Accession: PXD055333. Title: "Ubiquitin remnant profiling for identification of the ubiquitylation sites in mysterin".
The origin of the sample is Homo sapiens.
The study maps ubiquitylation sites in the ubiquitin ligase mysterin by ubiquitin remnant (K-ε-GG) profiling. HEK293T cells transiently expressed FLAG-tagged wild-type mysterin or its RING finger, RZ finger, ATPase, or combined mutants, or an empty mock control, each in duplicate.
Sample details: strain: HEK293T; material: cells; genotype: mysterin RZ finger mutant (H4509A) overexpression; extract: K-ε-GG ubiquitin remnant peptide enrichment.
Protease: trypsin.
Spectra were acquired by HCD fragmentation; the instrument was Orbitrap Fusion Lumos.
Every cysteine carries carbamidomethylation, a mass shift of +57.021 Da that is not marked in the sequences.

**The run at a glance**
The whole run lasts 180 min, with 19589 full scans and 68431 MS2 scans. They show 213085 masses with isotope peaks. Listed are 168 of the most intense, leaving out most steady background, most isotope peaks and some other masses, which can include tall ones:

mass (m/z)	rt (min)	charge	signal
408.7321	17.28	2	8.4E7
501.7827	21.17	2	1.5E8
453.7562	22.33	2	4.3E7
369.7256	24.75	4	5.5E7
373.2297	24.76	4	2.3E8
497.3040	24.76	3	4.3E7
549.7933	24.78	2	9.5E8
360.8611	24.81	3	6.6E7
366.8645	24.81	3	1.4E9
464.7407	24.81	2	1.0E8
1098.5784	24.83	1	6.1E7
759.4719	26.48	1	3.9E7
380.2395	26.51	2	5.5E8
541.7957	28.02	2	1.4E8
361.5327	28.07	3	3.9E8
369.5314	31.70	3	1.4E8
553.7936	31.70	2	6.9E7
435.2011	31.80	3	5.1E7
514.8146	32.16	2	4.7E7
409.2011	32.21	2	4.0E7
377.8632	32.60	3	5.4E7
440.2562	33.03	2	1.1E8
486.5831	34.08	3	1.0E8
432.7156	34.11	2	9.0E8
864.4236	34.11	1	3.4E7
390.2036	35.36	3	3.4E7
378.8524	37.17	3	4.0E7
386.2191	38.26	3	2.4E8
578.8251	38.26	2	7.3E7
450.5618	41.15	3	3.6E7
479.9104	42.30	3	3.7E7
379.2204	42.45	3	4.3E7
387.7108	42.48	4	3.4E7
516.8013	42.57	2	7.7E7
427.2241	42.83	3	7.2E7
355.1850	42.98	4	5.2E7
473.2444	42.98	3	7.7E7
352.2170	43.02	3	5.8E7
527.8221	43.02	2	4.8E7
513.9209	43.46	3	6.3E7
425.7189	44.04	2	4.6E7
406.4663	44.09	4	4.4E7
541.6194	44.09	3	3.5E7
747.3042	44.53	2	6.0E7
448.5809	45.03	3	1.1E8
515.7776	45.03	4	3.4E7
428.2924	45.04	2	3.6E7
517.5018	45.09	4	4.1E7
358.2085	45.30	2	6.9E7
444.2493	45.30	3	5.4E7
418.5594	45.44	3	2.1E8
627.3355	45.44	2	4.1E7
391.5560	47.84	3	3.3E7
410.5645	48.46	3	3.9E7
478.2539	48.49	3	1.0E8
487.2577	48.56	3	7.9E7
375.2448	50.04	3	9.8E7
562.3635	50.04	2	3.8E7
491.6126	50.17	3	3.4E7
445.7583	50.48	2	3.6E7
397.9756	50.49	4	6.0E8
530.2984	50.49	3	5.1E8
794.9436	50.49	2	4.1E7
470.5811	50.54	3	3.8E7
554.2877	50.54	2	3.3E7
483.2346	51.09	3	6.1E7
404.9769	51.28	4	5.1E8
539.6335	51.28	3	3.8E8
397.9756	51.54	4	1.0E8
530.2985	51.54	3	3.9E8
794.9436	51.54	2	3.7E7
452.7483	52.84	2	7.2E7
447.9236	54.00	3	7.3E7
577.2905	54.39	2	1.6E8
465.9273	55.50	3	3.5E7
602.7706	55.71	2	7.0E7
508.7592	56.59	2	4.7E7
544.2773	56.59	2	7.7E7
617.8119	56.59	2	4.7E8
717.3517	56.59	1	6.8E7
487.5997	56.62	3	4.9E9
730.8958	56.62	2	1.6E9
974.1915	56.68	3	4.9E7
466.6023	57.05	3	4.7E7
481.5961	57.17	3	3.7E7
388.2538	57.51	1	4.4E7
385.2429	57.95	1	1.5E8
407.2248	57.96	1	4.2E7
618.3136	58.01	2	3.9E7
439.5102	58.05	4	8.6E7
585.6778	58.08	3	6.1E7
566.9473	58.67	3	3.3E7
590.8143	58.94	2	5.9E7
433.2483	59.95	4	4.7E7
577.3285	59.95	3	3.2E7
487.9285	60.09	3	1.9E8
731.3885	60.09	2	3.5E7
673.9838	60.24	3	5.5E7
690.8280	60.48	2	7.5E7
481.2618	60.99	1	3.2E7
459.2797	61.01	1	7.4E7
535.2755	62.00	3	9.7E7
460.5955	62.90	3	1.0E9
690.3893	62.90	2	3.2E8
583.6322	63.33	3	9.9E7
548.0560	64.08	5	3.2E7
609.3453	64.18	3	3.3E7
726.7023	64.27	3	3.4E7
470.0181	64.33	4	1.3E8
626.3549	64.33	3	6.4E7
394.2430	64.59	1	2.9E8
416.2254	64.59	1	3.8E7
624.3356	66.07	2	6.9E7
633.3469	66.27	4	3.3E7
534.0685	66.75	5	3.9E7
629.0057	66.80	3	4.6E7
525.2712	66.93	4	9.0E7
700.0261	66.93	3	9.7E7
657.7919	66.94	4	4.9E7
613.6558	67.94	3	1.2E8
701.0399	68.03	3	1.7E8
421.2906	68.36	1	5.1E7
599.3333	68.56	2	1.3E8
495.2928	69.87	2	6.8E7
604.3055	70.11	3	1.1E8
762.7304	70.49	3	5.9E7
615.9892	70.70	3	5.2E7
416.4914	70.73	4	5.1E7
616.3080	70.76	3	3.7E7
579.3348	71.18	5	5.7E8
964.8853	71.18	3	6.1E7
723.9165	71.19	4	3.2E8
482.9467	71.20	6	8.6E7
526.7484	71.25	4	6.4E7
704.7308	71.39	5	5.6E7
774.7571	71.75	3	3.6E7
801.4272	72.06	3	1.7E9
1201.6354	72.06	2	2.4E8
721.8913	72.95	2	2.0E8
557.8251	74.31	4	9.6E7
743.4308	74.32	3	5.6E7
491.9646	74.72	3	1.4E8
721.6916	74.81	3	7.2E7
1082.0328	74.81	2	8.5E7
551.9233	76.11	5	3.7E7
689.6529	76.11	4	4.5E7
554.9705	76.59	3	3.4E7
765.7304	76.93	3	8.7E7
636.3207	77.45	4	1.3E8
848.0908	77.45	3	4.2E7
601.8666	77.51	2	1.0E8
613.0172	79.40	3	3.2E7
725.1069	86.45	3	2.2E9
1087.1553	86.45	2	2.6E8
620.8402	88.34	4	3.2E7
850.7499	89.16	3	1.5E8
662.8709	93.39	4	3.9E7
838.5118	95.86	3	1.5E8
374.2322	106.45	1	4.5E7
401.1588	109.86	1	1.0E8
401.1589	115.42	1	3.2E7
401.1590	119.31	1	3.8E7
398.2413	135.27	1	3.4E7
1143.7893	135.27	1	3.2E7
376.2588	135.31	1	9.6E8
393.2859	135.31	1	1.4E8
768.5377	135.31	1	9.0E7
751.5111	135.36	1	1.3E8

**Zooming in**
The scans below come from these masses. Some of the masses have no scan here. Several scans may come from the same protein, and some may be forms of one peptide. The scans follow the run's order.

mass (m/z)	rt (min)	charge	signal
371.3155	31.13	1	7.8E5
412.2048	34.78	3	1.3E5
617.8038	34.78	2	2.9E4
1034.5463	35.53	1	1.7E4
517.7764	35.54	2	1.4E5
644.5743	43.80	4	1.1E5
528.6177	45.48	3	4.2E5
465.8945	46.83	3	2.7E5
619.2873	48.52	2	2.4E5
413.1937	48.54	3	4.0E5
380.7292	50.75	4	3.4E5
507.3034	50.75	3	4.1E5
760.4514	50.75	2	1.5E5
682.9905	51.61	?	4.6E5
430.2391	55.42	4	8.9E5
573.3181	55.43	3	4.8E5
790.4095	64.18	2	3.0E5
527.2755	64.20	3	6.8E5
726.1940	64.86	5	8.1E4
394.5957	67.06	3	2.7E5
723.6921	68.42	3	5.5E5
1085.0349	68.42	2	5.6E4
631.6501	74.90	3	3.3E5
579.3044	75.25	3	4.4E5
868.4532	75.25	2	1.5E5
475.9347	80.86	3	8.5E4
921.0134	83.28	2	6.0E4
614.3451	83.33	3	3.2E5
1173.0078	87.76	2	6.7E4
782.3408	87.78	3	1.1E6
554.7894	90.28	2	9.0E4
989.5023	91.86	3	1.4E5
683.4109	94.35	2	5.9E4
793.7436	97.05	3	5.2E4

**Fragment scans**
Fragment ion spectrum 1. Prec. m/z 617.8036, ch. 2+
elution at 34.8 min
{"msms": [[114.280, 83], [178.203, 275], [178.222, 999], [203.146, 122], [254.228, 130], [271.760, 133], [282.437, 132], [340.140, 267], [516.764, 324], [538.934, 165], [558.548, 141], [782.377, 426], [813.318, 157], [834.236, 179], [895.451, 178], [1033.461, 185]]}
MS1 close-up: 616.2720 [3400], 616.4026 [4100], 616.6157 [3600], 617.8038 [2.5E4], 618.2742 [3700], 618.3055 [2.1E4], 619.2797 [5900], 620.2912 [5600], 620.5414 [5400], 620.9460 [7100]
Match: MAHISK(gg)YDR
Certainty: probable
Protein: DNA mismatch repair protein Msh6 (MSH6, P52701)
Fragment matches:
b3+: 340.140
y7++: 516.764
y5+: 782.377
y6+: 895.451

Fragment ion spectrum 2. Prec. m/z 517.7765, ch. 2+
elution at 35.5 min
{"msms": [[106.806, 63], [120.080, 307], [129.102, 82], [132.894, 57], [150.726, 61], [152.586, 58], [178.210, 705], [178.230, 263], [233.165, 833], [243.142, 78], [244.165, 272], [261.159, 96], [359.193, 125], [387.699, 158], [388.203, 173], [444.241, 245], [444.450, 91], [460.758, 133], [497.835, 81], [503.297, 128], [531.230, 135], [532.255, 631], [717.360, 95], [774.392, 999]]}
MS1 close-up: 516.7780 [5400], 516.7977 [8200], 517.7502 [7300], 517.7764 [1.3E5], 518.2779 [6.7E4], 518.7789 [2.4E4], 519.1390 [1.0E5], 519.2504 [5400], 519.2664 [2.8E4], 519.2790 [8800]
Match: FIK(gg)GACPK
Certainty: confident
Protein: DNA mismatch repair protein Msh6 (MSH6, P52701)
Fragment matches:
F immonium: 120.080
y1-H2O+: 129.102
a2+: 233.165
y2+: 244.165
b2+: 261.159
y6++: 387.699
y7++: 444.241
b3+: 503.297
internal K(gg)GAC: 531.230
y5+: 532.255
y6+: 774.392

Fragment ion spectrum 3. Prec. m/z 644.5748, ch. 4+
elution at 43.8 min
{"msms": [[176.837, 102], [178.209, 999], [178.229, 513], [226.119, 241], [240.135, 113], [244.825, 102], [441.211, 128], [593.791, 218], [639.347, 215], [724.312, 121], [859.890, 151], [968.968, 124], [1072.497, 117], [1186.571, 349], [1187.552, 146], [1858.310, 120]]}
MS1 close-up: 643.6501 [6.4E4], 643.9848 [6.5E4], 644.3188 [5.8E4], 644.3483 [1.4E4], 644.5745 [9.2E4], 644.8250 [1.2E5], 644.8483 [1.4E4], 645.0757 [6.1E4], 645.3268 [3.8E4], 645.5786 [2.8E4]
Match: DKAPVQPQQSPAAAPGGTDEK(gg)PSGK
Certainty: possible
Next best: DKAPVQPQQSPAAAPGGTDEKPSGK(gg) (unlikely)
Same sequence; the site is what is uncertain.
Protein: 26S proteasome non-ATPase regulatory subunit 2 (PSMD2, Q13200), if the peptide is right
Fragment matches, assuming the first:
b2-H2O+: 226.119
internal PAA: 240.135
internal PQQS: 441.211
y11++: 593.791
b6+: 639.347
y19++: 968.968
y10-NH3+: 1072.497
y11+: 1186.571

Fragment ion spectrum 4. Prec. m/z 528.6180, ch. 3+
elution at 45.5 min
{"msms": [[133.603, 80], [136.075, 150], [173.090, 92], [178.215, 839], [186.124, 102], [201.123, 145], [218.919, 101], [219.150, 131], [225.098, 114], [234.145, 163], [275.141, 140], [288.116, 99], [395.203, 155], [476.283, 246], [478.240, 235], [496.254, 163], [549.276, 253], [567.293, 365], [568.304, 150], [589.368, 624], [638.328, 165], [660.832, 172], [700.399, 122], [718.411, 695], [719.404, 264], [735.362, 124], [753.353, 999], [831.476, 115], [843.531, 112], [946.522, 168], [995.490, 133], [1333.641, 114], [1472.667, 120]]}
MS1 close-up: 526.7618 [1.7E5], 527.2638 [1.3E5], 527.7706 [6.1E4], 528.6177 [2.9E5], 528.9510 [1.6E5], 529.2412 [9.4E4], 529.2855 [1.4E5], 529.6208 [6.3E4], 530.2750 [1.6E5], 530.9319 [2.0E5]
Match: HSVATAADLELK(gg)SK
Certainty: confident
Protein: Proteasome adapter and scaffold protein ECM29 (ECPAS, Q5VYK3)
Fragment matches:
b2+: 225.098
y2+: 234.145
b6-H2O++: 275.141
b4+: 395.203
y3+: 476.283
b5-H2O+: 478.240
b5+: 496.254
b6-H2O+: 549.276
b6+: 567.293
y4+: 589.368
b7+: 638.328
y5-H2O+: 700.399
y5+: 718.411
b8+: 753.353
y7+: 946.522
b10+: 995.490

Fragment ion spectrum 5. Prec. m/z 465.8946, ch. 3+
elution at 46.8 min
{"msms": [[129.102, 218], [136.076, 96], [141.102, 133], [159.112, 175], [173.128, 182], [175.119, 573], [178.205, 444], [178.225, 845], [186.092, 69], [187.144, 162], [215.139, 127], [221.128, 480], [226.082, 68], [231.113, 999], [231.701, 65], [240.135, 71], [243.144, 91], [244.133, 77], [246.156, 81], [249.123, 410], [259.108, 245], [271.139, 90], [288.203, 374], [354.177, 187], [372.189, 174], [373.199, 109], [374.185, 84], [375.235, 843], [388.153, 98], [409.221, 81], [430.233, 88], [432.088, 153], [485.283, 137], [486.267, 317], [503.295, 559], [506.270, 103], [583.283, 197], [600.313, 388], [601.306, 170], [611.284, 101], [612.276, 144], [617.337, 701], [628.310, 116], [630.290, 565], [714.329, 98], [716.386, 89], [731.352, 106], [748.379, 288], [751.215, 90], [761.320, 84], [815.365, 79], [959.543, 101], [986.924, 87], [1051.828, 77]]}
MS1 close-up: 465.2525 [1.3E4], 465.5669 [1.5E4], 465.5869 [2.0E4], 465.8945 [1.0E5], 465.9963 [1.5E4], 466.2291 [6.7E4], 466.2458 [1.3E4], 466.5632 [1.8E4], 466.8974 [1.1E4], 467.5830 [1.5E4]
Match: EFEK(gg)MNQSLR
Certainty: confident
Protein: DNA mismatch repair protein Msh6 (MSH6, P52701)
Fragment matches:
y1+: 175.119
y4-H2O++: 243.144
a2+: 249.123
b2-H2O+: 259.108
y2+: 288.203
internal EK(gg)-H2O: 354.177
internal EK(gg): 372.189
internal K(gg)M: 374.185
y3+: 375.235
b3-H2O+: 388.153
y4-H2O+: 485.283
y4-NH3+: 486.267
y4+: 503.295
y5-NH3+: 600.313
b9++: 611.284
y5+: 617.337
b4-H2O+: 630.290
y6-NH3+: 731.352
y6+: 748.379

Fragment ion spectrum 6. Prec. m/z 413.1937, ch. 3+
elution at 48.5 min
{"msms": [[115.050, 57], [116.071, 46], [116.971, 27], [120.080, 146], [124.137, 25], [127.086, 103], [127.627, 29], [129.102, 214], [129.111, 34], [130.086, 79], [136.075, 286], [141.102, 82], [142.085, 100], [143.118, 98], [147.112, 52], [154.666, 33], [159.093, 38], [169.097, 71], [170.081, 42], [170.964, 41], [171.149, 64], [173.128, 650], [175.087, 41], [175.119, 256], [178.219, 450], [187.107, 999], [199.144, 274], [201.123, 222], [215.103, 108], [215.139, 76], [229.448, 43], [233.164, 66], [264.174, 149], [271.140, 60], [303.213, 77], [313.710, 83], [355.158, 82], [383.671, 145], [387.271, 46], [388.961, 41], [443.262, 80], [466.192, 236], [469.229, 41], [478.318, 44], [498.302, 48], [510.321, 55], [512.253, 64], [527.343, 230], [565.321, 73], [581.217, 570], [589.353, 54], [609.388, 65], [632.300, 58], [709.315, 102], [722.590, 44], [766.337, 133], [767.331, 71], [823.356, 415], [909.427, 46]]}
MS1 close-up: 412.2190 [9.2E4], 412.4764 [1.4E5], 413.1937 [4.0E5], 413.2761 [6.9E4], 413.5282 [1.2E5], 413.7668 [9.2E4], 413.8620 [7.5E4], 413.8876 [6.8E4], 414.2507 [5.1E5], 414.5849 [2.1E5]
Match: DVSLK(gg)DCMR
Certainty: confident
Protein: DNA mismatch repair protein Msh6 (MSH6, P52701)
Fragment matches:
y1+: 175.119
a2+: 187.107
b2+: 215.103
internal SLK(gg): 443.262
y3+: 466.192
y4+: 581.217
y5+: 823.356

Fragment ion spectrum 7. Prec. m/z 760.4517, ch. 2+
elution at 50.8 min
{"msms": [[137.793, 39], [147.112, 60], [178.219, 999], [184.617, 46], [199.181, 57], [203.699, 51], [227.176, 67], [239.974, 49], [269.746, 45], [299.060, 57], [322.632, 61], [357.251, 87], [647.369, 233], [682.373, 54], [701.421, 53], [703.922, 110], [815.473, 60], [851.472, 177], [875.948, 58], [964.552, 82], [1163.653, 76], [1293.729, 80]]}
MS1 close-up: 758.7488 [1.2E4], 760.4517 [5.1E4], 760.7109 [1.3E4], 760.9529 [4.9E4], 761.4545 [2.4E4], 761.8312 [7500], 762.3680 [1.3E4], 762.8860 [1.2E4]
Match: LLSK(gg)IHNVGSPLK
Certainty: confident
Protein: DNA mismatch repair protein Msh6 (MSH6, P52701)
Fragment matches:
y1+: 147.112
a2+: 199.181
b2+: 227.176
y3+: 357.251
y11++: 647.369
y8+: 851.472
y9+: 964.552
b10+: 1163.653
y11+: 1293.729

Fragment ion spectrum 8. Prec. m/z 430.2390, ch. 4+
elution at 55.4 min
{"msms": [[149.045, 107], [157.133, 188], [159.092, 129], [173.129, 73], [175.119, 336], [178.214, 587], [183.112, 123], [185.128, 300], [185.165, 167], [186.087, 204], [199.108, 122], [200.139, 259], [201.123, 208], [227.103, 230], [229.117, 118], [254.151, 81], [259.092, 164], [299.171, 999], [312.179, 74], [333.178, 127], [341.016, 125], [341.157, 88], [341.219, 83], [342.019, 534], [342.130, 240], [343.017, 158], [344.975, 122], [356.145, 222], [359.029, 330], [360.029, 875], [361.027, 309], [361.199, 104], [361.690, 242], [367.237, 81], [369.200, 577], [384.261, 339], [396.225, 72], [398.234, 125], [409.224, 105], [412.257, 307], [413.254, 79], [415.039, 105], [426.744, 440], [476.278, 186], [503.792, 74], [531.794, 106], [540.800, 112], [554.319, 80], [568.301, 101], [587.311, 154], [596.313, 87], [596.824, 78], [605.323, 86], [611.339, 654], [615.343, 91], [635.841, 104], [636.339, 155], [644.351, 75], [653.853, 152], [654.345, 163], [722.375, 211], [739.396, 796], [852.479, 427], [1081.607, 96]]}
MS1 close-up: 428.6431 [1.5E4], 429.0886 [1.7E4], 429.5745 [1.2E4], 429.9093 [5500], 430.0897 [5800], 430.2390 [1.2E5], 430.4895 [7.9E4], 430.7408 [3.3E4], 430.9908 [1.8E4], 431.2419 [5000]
Match: LANLPEEVIQK(gg)GHR
Certainty: confident
Protein: DNA mismatch repair protein Msh6 (MSH6, P52701)
Fragment matches:
a2+: 157.133
y1+: 175.119
b2+: 185.128
internal AN: 186.087
internal PE-CO: 199.108
internal EV-CO: 201.123
internal PE: 227.103
internal EV: 229.117
internal EE: 259.092
b3+: 299.171
y2+: 312.179
internal VIQ: 341.219
internal PEE: 356.145
y5-NH3++: 361.690
y3+: 369.200
a4+: 384.261
internal ANLP: 396.225
b4+: 412.257
y6++: 426.744
y7++: 476.278
y8-H2O++: 531.794
y8++: 540.800
internal PEEVI: 568.301
y9-H2O++: 596.313
y9++: 605.323
y4+: 611.339
y10++: 653.853
y5-NH3+: 722.375
y5+: 739.396
y6+: 852.479

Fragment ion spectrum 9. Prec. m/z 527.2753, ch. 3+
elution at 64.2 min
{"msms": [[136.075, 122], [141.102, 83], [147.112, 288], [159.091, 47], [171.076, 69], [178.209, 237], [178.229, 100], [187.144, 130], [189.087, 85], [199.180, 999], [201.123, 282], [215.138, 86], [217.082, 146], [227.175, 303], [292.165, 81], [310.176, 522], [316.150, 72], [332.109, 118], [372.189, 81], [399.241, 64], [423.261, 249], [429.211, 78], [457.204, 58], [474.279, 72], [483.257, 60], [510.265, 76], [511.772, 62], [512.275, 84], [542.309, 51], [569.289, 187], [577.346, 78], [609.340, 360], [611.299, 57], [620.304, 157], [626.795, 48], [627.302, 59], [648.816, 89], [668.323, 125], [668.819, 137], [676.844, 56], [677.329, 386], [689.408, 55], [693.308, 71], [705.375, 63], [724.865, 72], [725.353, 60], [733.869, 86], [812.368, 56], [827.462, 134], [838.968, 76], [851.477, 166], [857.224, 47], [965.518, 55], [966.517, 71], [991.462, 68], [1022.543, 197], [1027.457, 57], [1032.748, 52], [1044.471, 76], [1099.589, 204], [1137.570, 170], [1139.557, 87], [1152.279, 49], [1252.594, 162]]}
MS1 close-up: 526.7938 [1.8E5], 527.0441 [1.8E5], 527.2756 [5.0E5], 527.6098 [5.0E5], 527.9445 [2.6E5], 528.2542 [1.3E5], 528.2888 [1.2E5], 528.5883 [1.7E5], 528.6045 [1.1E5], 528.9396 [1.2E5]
Match: LLTDDGNK(gg)WLYK
Certainty: confident
Protein: 26S proteasome non-ATPase regulatory subunit 2 (PSMD2, Q13200)
Fragment matches:
Y immonium: 136.075
y1+: 147.112
W immonium: 159.091
internal LT-CO: 187.144
internal TD-CO: 189.087
a2+: 199.180
internal LT: 215.138
internal TD: 217.082
b2+: 227.175
y2-H2O+: 292.165
y2+: 310.176
internal TDD: 332.109
y3+: 423.261
y6++: 483.257
y7++: 511.772
internal K(gg)WL: 542.309
y8++: 569.289
y4+: 609.340
y9++: 626.795
y9++ isotope: 627.302
y10-H2O++: 668.323
y10-NH3++: 668.819
y10++: 677.329
internal K(gg)WLY: 705.375
y11-H2O++: 724.865
y11-NH3++: 725.353
y11++: 733.869
y5+: 851.477
y6+: 965.518
y7+: 1022.543
y8+: 1137.570
b9-H2O+: 1139.557
y9+: 1252.594

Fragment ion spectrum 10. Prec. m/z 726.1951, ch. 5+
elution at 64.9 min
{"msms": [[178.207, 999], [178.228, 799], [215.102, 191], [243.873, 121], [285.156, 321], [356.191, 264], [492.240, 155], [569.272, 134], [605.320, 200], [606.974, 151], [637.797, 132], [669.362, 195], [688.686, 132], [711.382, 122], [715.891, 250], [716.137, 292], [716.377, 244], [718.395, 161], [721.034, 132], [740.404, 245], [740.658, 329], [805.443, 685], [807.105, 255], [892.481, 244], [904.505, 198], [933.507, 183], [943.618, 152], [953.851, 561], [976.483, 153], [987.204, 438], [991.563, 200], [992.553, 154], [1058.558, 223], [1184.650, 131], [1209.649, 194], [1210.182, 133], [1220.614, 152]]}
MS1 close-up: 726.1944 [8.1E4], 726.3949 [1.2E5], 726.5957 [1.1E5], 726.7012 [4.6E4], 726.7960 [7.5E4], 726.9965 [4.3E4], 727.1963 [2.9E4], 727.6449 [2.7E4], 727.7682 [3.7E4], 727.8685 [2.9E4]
Match: VGQAVDVVGQAGKPK(gg)TITGFQTHTTPVLLAHGER
Certainty: unlikely
Next best: VGQAVDVVGQAGK(gg)PKTITGFQTHTTPVLLAHGER (unlikely)
Same sequence; the site is what is uncertain.
Protein: 26S proteasome non-ATPase regulatory subunit 2 (PSMD2, Q13200), if the peptide is right
Fragment matches, assuming the first:
b3+: 285.156
b4+: 356.191
y5+: 569.272
b13++: 605.320
b7+: 669.362
y13++: 716.377
y26+++: 953.851
y9+: 991.563
b13+: 1209.649

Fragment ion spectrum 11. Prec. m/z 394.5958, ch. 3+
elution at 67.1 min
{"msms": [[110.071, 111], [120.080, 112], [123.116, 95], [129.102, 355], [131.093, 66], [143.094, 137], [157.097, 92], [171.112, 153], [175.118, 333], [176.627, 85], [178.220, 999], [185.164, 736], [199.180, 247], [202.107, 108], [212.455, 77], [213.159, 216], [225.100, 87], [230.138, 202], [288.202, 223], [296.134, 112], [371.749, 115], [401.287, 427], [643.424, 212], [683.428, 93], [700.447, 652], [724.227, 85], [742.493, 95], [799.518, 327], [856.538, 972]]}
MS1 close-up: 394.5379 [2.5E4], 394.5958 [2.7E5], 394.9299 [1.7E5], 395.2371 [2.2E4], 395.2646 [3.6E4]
Match: VLIGVGK(gg)LLR
Certainty: confident
Protein: Splicing factor 3B subunit 3 (SF3B3, Q15393)
Fragment matches:
internal GV-CO: 129.102
internal GV: 157.097
internal IG: 171.112
y1+: 175.118
a2+: 185.164
b2+: 213.159
y2+: 288.202
y3+: 401.287
y4+: 643.424
y5-NH3+: 683.428
y5+: 700.447
y6+: 799.518
y7+: 856.538

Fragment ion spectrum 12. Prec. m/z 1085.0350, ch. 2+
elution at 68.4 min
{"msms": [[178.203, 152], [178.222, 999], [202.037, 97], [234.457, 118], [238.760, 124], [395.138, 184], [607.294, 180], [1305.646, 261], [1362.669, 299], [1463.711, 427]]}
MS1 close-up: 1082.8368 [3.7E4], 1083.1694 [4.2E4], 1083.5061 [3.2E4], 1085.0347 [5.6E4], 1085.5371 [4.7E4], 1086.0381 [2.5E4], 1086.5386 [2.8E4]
Match: AYCVLVTGPNMGGK(gg)STLMR
Certainty: probable
Protein: DNA mismatch repair protein Msh6 (MSH6, P52701)
Fragment matches:
b3+: 395.138
b5+: 607.294
y11+: 1305.646
y12+: 1362.669
y13+: 1463.711

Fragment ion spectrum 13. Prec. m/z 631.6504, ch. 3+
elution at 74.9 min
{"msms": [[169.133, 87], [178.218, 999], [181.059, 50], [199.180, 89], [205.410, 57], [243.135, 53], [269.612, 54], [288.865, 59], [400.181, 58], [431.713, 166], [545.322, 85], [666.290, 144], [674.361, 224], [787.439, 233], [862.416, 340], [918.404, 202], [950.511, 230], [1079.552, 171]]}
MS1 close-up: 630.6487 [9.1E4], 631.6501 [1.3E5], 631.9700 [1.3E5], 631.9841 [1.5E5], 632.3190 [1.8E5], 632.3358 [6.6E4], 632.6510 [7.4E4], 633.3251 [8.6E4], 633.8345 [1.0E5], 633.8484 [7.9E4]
Match: ENEQSLLEYLEK(gg)QR
Certainty: probable
Protein: DNA mismatch repair protein Msh6 (MSH6, P52701)
Fragment matches:
y3+: 545.322
y4+: 674.361
y5+: 787.439
y6+: 950.511
y7+: 1079.552

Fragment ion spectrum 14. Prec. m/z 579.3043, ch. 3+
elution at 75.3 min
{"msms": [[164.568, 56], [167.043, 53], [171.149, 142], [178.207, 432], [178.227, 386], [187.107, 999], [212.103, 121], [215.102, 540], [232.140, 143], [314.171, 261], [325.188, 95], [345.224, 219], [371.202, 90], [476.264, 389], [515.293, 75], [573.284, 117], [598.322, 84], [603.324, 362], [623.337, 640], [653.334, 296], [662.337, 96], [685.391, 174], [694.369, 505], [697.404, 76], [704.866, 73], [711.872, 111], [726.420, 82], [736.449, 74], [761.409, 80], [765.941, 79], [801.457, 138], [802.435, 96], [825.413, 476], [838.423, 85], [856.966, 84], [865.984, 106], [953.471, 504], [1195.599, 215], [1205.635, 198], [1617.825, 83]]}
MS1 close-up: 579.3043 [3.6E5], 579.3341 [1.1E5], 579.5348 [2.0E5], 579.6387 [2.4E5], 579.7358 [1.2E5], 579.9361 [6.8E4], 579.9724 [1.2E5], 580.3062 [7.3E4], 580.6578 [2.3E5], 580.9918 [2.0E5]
Match: DVVVQK(gg)QMAFMLGR
Certainty: confident
Protein: 26S proteasome non-ATPase regulatory subunit 2 (PSMD2, Q13200)
Fragment matches:
a2+: 187.107
b2+: 215.102
y2+: 232.140
b3+: 314.171
y3+: 345.224
internal QK(gg): 371.202
y4+: 476.264
internal K(gg)QMA: 573.284
y5+: 623.337
y10++: 662.337
y6+: 694.369
y11++: 711.872
y12++: 761.409
y13-NH3++: 802.435
y7+: 825.413
y8+: 953.471
y9+: 1195.599

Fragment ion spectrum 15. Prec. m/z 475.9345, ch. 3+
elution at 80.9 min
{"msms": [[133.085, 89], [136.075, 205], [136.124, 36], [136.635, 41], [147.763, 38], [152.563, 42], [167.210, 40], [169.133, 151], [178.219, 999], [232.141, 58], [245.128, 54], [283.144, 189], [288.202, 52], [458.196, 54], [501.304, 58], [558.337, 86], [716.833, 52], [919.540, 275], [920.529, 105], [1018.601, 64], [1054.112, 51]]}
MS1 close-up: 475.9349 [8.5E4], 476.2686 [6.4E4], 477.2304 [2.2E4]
Match: YFPVFEK(gg)ILR
Certainty: probable
Protein: Glutathione S-transferase A4 (GSTA4, O15217)
Fragment matches:
Y immonium: 136.075
a2+: 283.144
y2+: 288.202
y8++: 558.337
y6+: 919.540
y7+: 1018.601

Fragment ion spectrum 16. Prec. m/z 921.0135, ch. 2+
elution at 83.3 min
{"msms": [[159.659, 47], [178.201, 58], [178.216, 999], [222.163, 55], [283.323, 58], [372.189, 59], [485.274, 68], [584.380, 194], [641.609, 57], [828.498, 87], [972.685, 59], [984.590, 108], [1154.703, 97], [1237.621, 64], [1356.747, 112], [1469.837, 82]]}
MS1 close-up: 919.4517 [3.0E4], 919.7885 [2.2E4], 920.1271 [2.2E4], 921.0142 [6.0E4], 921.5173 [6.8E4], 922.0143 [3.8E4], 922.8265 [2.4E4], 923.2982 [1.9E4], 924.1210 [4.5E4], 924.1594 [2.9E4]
Match: EK(gg)LSDGIGVMLPQVLK
Certainty: probable
Protein: DNA mismatch repair protein Msh6 (MSH6, P52701)
Fragment matches:
b2+: 372.189
b3+: 485.274
y5+: 584.380
y7+: 828.498
y9+: 984.590
y11+: 1154.703
y13+: 1356.747
y14+: 1469.837

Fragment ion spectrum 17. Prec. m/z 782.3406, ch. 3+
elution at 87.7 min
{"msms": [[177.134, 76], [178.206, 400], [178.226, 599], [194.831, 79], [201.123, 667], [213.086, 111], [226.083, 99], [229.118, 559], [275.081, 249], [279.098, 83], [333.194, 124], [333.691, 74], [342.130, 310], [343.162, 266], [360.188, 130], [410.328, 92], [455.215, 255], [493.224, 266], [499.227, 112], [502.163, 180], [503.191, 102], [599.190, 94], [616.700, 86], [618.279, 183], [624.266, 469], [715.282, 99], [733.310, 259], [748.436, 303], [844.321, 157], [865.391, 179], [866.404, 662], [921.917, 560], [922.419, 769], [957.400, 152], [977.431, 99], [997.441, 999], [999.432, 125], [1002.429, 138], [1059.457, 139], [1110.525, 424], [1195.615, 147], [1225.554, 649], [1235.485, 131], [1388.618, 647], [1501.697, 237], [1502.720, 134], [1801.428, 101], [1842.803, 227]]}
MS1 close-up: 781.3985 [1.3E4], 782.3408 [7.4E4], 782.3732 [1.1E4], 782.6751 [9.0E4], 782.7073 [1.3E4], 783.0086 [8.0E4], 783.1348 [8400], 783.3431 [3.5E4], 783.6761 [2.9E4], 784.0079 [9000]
Match: VENCPDELYDIMK(gg)MCWK
Certainty: confident
Protein: Tyrosine-protein kinase Lyn (LYN, P07948)
Fragment matches:
a2+: 201.123
internal PD: 213.086
b2+: 229.118
internal NC: 275.081
internal YD: 279.098
y2+: 333.194
internal PDE: 342.130
b3+: 343.162
internal PDEL: 455.215
y3+: 493.224
y6++: 499.227
internal CPDE: 502.163
b4+: 503.191
internal PDELY: 618.279
y4+: 624.266
b6+: 715.282
internal PDELYD: 733.310
b7+: 844.321
y5+: 866.404
y13++: 921.917
y13++ isotope: 922.419
b8+: 957.400
y6+: 997.441
y7+: 1110.525
y8+: 1225.554
b10+: 1235.485
y9+: 1388.618
y10+: 1501.697
y13+: 1842.803

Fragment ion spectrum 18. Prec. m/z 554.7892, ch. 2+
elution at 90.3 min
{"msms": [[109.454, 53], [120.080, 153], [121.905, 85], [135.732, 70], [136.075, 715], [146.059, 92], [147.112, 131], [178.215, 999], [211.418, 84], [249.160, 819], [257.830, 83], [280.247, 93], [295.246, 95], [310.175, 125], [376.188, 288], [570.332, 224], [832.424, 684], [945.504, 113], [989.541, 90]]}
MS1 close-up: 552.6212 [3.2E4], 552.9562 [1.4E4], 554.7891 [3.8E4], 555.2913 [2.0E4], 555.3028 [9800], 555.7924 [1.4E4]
Match: YIFDLFYK
Certainty: probable
Protein: Protein BUD31 homolog (BUD31, P41223)
Fragment matches:
F immonium: 120.080
Y immonium: 136.075
y1+: 147.112
a2+: 249.160
y2+: 310.175
internal IFD: 376.188
y4+: 570.332
y6+: 832.424
y7+: 945.504

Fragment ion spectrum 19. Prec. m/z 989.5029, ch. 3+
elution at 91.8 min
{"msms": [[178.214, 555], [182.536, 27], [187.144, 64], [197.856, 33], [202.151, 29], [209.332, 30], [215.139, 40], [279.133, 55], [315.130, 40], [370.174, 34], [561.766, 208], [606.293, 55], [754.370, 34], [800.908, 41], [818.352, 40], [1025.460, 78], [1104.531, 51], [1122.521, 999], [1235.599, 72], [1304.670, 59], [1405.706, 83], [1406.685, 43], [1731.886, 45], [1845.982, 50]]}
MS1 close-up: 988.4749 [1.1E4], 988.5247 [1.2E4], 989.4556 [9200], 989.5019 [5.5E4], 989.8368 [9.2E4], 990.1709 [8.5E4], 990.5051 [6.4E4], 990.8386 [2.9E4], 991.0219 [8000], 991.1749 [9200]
Match: TILK(gg)SSLSCSLQEGLIPGSQFWDASK
Certainty: probable
Protein: DNA mismatch repair protein Msh6 (MSH6, P52701)
Fragment matches:
a2+: 187.144
b2+: 215.139
internal QEG: 315.130
internal PGSQ: 370.174
y10++: 561.766
y5+: 606.293
b14-H2O++: 800.908
y9+: 1025.460
y10+: 1122.521
y11+: 1235.599
b11+: 1304.670
y13+: 1405.706
b15+: 1731.886

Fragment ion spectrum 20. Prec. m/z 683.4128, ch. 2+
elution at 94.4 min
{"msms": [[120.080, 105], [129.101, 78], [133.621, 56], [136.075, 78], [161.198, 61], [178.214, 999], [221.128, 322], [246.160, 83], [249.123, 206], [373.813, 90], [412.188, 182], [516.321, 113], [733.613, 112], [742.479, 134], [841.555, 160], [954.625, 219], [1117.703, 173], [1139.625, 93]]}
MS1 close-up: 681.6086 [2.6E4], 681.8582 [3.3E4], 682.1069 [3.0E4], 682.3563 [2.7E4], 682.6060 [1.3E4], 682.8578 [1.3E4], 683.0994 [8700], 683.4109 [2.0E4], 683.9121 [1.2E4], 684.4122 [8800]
Match: TFYLVLLQLQK
Certainty: confident
Protein: Charged multivesicular body protein 7 (CHMP7, Q8WUX9)
Fragment matches:
F immonium: 120.080
y1-H2O+: 129.101
Y immonium: 136.075
a2+: 221.128
b2+: 249.123
b3+: 412.188
y4+: 516.321
y6+: 742.479
y7+: 841.555
y8+: 954.625
y9+: 1117.703

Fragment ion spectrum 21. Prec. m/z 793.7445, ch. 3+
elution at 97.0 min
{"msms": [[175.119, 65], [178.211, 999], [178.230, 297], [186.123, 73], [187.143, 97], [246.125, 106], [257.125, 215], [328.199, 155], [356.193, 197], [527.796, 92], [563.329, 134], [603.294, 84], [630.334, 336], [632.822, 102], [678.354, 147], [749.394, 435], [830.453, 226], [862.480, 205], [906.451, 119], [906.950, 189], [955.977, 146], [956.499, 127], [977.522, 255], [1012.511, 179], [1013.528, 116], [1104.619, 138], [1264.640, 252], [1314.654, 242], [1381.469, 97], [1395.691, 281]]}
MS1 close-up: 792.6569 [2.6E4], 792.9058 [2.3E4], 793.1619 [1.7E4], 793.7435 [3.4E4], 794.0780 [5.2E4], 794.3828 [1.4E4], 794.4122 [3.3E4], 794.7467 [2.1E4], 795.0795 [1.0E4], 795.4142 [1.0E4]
Match: AANVLVSESLMCK(gg)IADFGLAR
Certainty: confident
Protein: Tyrosine-protein kinase Lyn (LYN, P07948)
Fragment matches:
y1+: 175.119
b3+: 257.125
a4+: 328.199
b4+: 356.193
y5+: 563.329
y10++: 632.822
y6+: 678.354
y7+: 749.394
y8+: 862.480
y15++: 906.451
y15++ isotope: 906.950
y16++: 955.977
y17++: 1012.511
y9+: 1104.619
y10+: 1264.640
y11+: 1395.691

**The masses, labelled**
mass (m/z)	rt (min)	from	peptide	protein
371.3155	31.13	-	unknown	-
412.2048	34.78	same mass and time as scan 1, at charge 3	MAHISK(gg)YDR	MSH6
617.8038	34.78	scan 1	MAHISK(gg)YDR	MSH6
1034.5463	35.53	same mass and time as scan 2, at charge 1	FIK(gg)GACPK	MSH6
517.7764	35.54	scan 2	FIK(gg)GACPK	MSH6
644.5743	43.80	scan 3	DKAPVQPQQSPAAAPGGTDEK(gg)PSGK (only a guess)	PSMD2, if the peptide is right
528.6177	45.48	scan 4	HSVATAADLELK(gg)SK	ECPAS
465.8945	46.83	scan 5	EFEK(gg)MNQSLR	MSH6
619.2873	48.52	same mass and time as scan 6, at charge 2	DVSLK(gg)DCMR	MSH6
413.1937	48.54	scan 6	DVSLK(gg)DCMR	MSH6
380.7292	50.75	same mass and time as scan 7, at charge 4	LLSK(gg)IHNVGSPLK	MSH6
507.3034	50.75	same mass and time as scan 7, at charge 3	LLSK(gg)IHNVGSPLK	MSH6
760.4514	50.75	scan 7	LLSK(gg)IHNVGSPLK	MSH6
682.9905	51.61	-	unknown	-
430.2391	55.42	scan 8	LANLPEEVIQK(gg)GHR	MSH6
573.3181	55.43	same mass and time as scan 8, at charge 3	LANLPEEVIQK(gg)GHR	MSH6
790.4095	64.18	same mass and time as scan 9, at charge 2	LLTDDGNK(gg)WLYK	PSMD2
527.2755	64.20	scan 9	LLTDDGNK(gg)WLYK	PSMD2
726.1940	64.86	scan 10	VGQAVDVVGQAGKPK(gg)TITGFQTHTTPVLLAHGER (only a guess)	PSMD2, if the peptide is right
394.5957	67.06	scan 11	VLIGVGK(gg)LLR	SF3B3
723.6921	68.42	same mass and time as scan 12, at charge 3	AYCVLVTGPNMGGK(gg)STLMR	MSH6
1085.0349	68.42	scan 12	AYCVLVTGPNMGGK(gg)STLMR	MSH6
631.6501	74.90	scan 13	ENEQSLLEYLEK(gg)QR	MSH6
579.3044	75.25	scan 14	DVVVQK(gg)QMAFMLGR	PSMD2
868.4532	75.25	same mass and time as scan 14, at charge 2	DVVVQK(gg)QMAFMLGR	PSMD2
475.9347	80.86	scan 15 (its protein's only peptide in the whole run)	YFPVFEK(gg)ILR	GSTA4 (rests on one peptide)
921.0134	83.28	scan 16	EK(gg)LSDGIGVMLPQVLK	MSH6
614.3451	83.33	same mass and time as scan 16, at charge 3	EK(gg)LSDGIGVMLPQVLK	MSH6
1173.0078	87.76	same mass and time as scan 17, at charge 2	VENCPDELYDIMK(gg)MCWK	LYN
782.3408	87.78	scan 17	VENCPDELYDIMK(gg)MCWK	LYN
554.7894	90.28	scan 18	YIFDLFYK	BUD31
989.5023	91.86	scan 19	TILK(gg)SSLSCSLQEGLIPGSQFWDASK	MSH6
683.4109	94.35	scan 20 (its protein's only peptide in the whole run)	TFYLVLLQLQK	CHMP7 (rests on one peptide)
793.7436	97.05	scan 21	AANVLVSESLMCK(gg)IADFGLAR	LYN

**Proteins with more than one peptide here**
- Scans 1, 2, 5, 6, 7, 8, 12, 13, 16 and 19: 10 peptides of DNA mismatch repair protein Msh6 (MSH6, P52701). These scans cover residues 499-507, 607-632, 645-660, 821-833, 946-959, 1026-1034, 1127-1145, 1289-1296, 1305-1318 and 1322-1331 of its 1360 residues.
- Scans 9 and 14: 2 peptides of 26S proteasome non-ATPase regulatory subunit 2 (PSMD2, Q13200). These scans cover residues 287-300 and 390-401 of its 908 residues. Scans 3 and 10 may belong here too.
- Scans 17 and 21: 2 peptides of Tyrosine-protein kinase Lyn (LYN, P07948). These scans cover residues 370-390 and 465-481 of its 512 residues.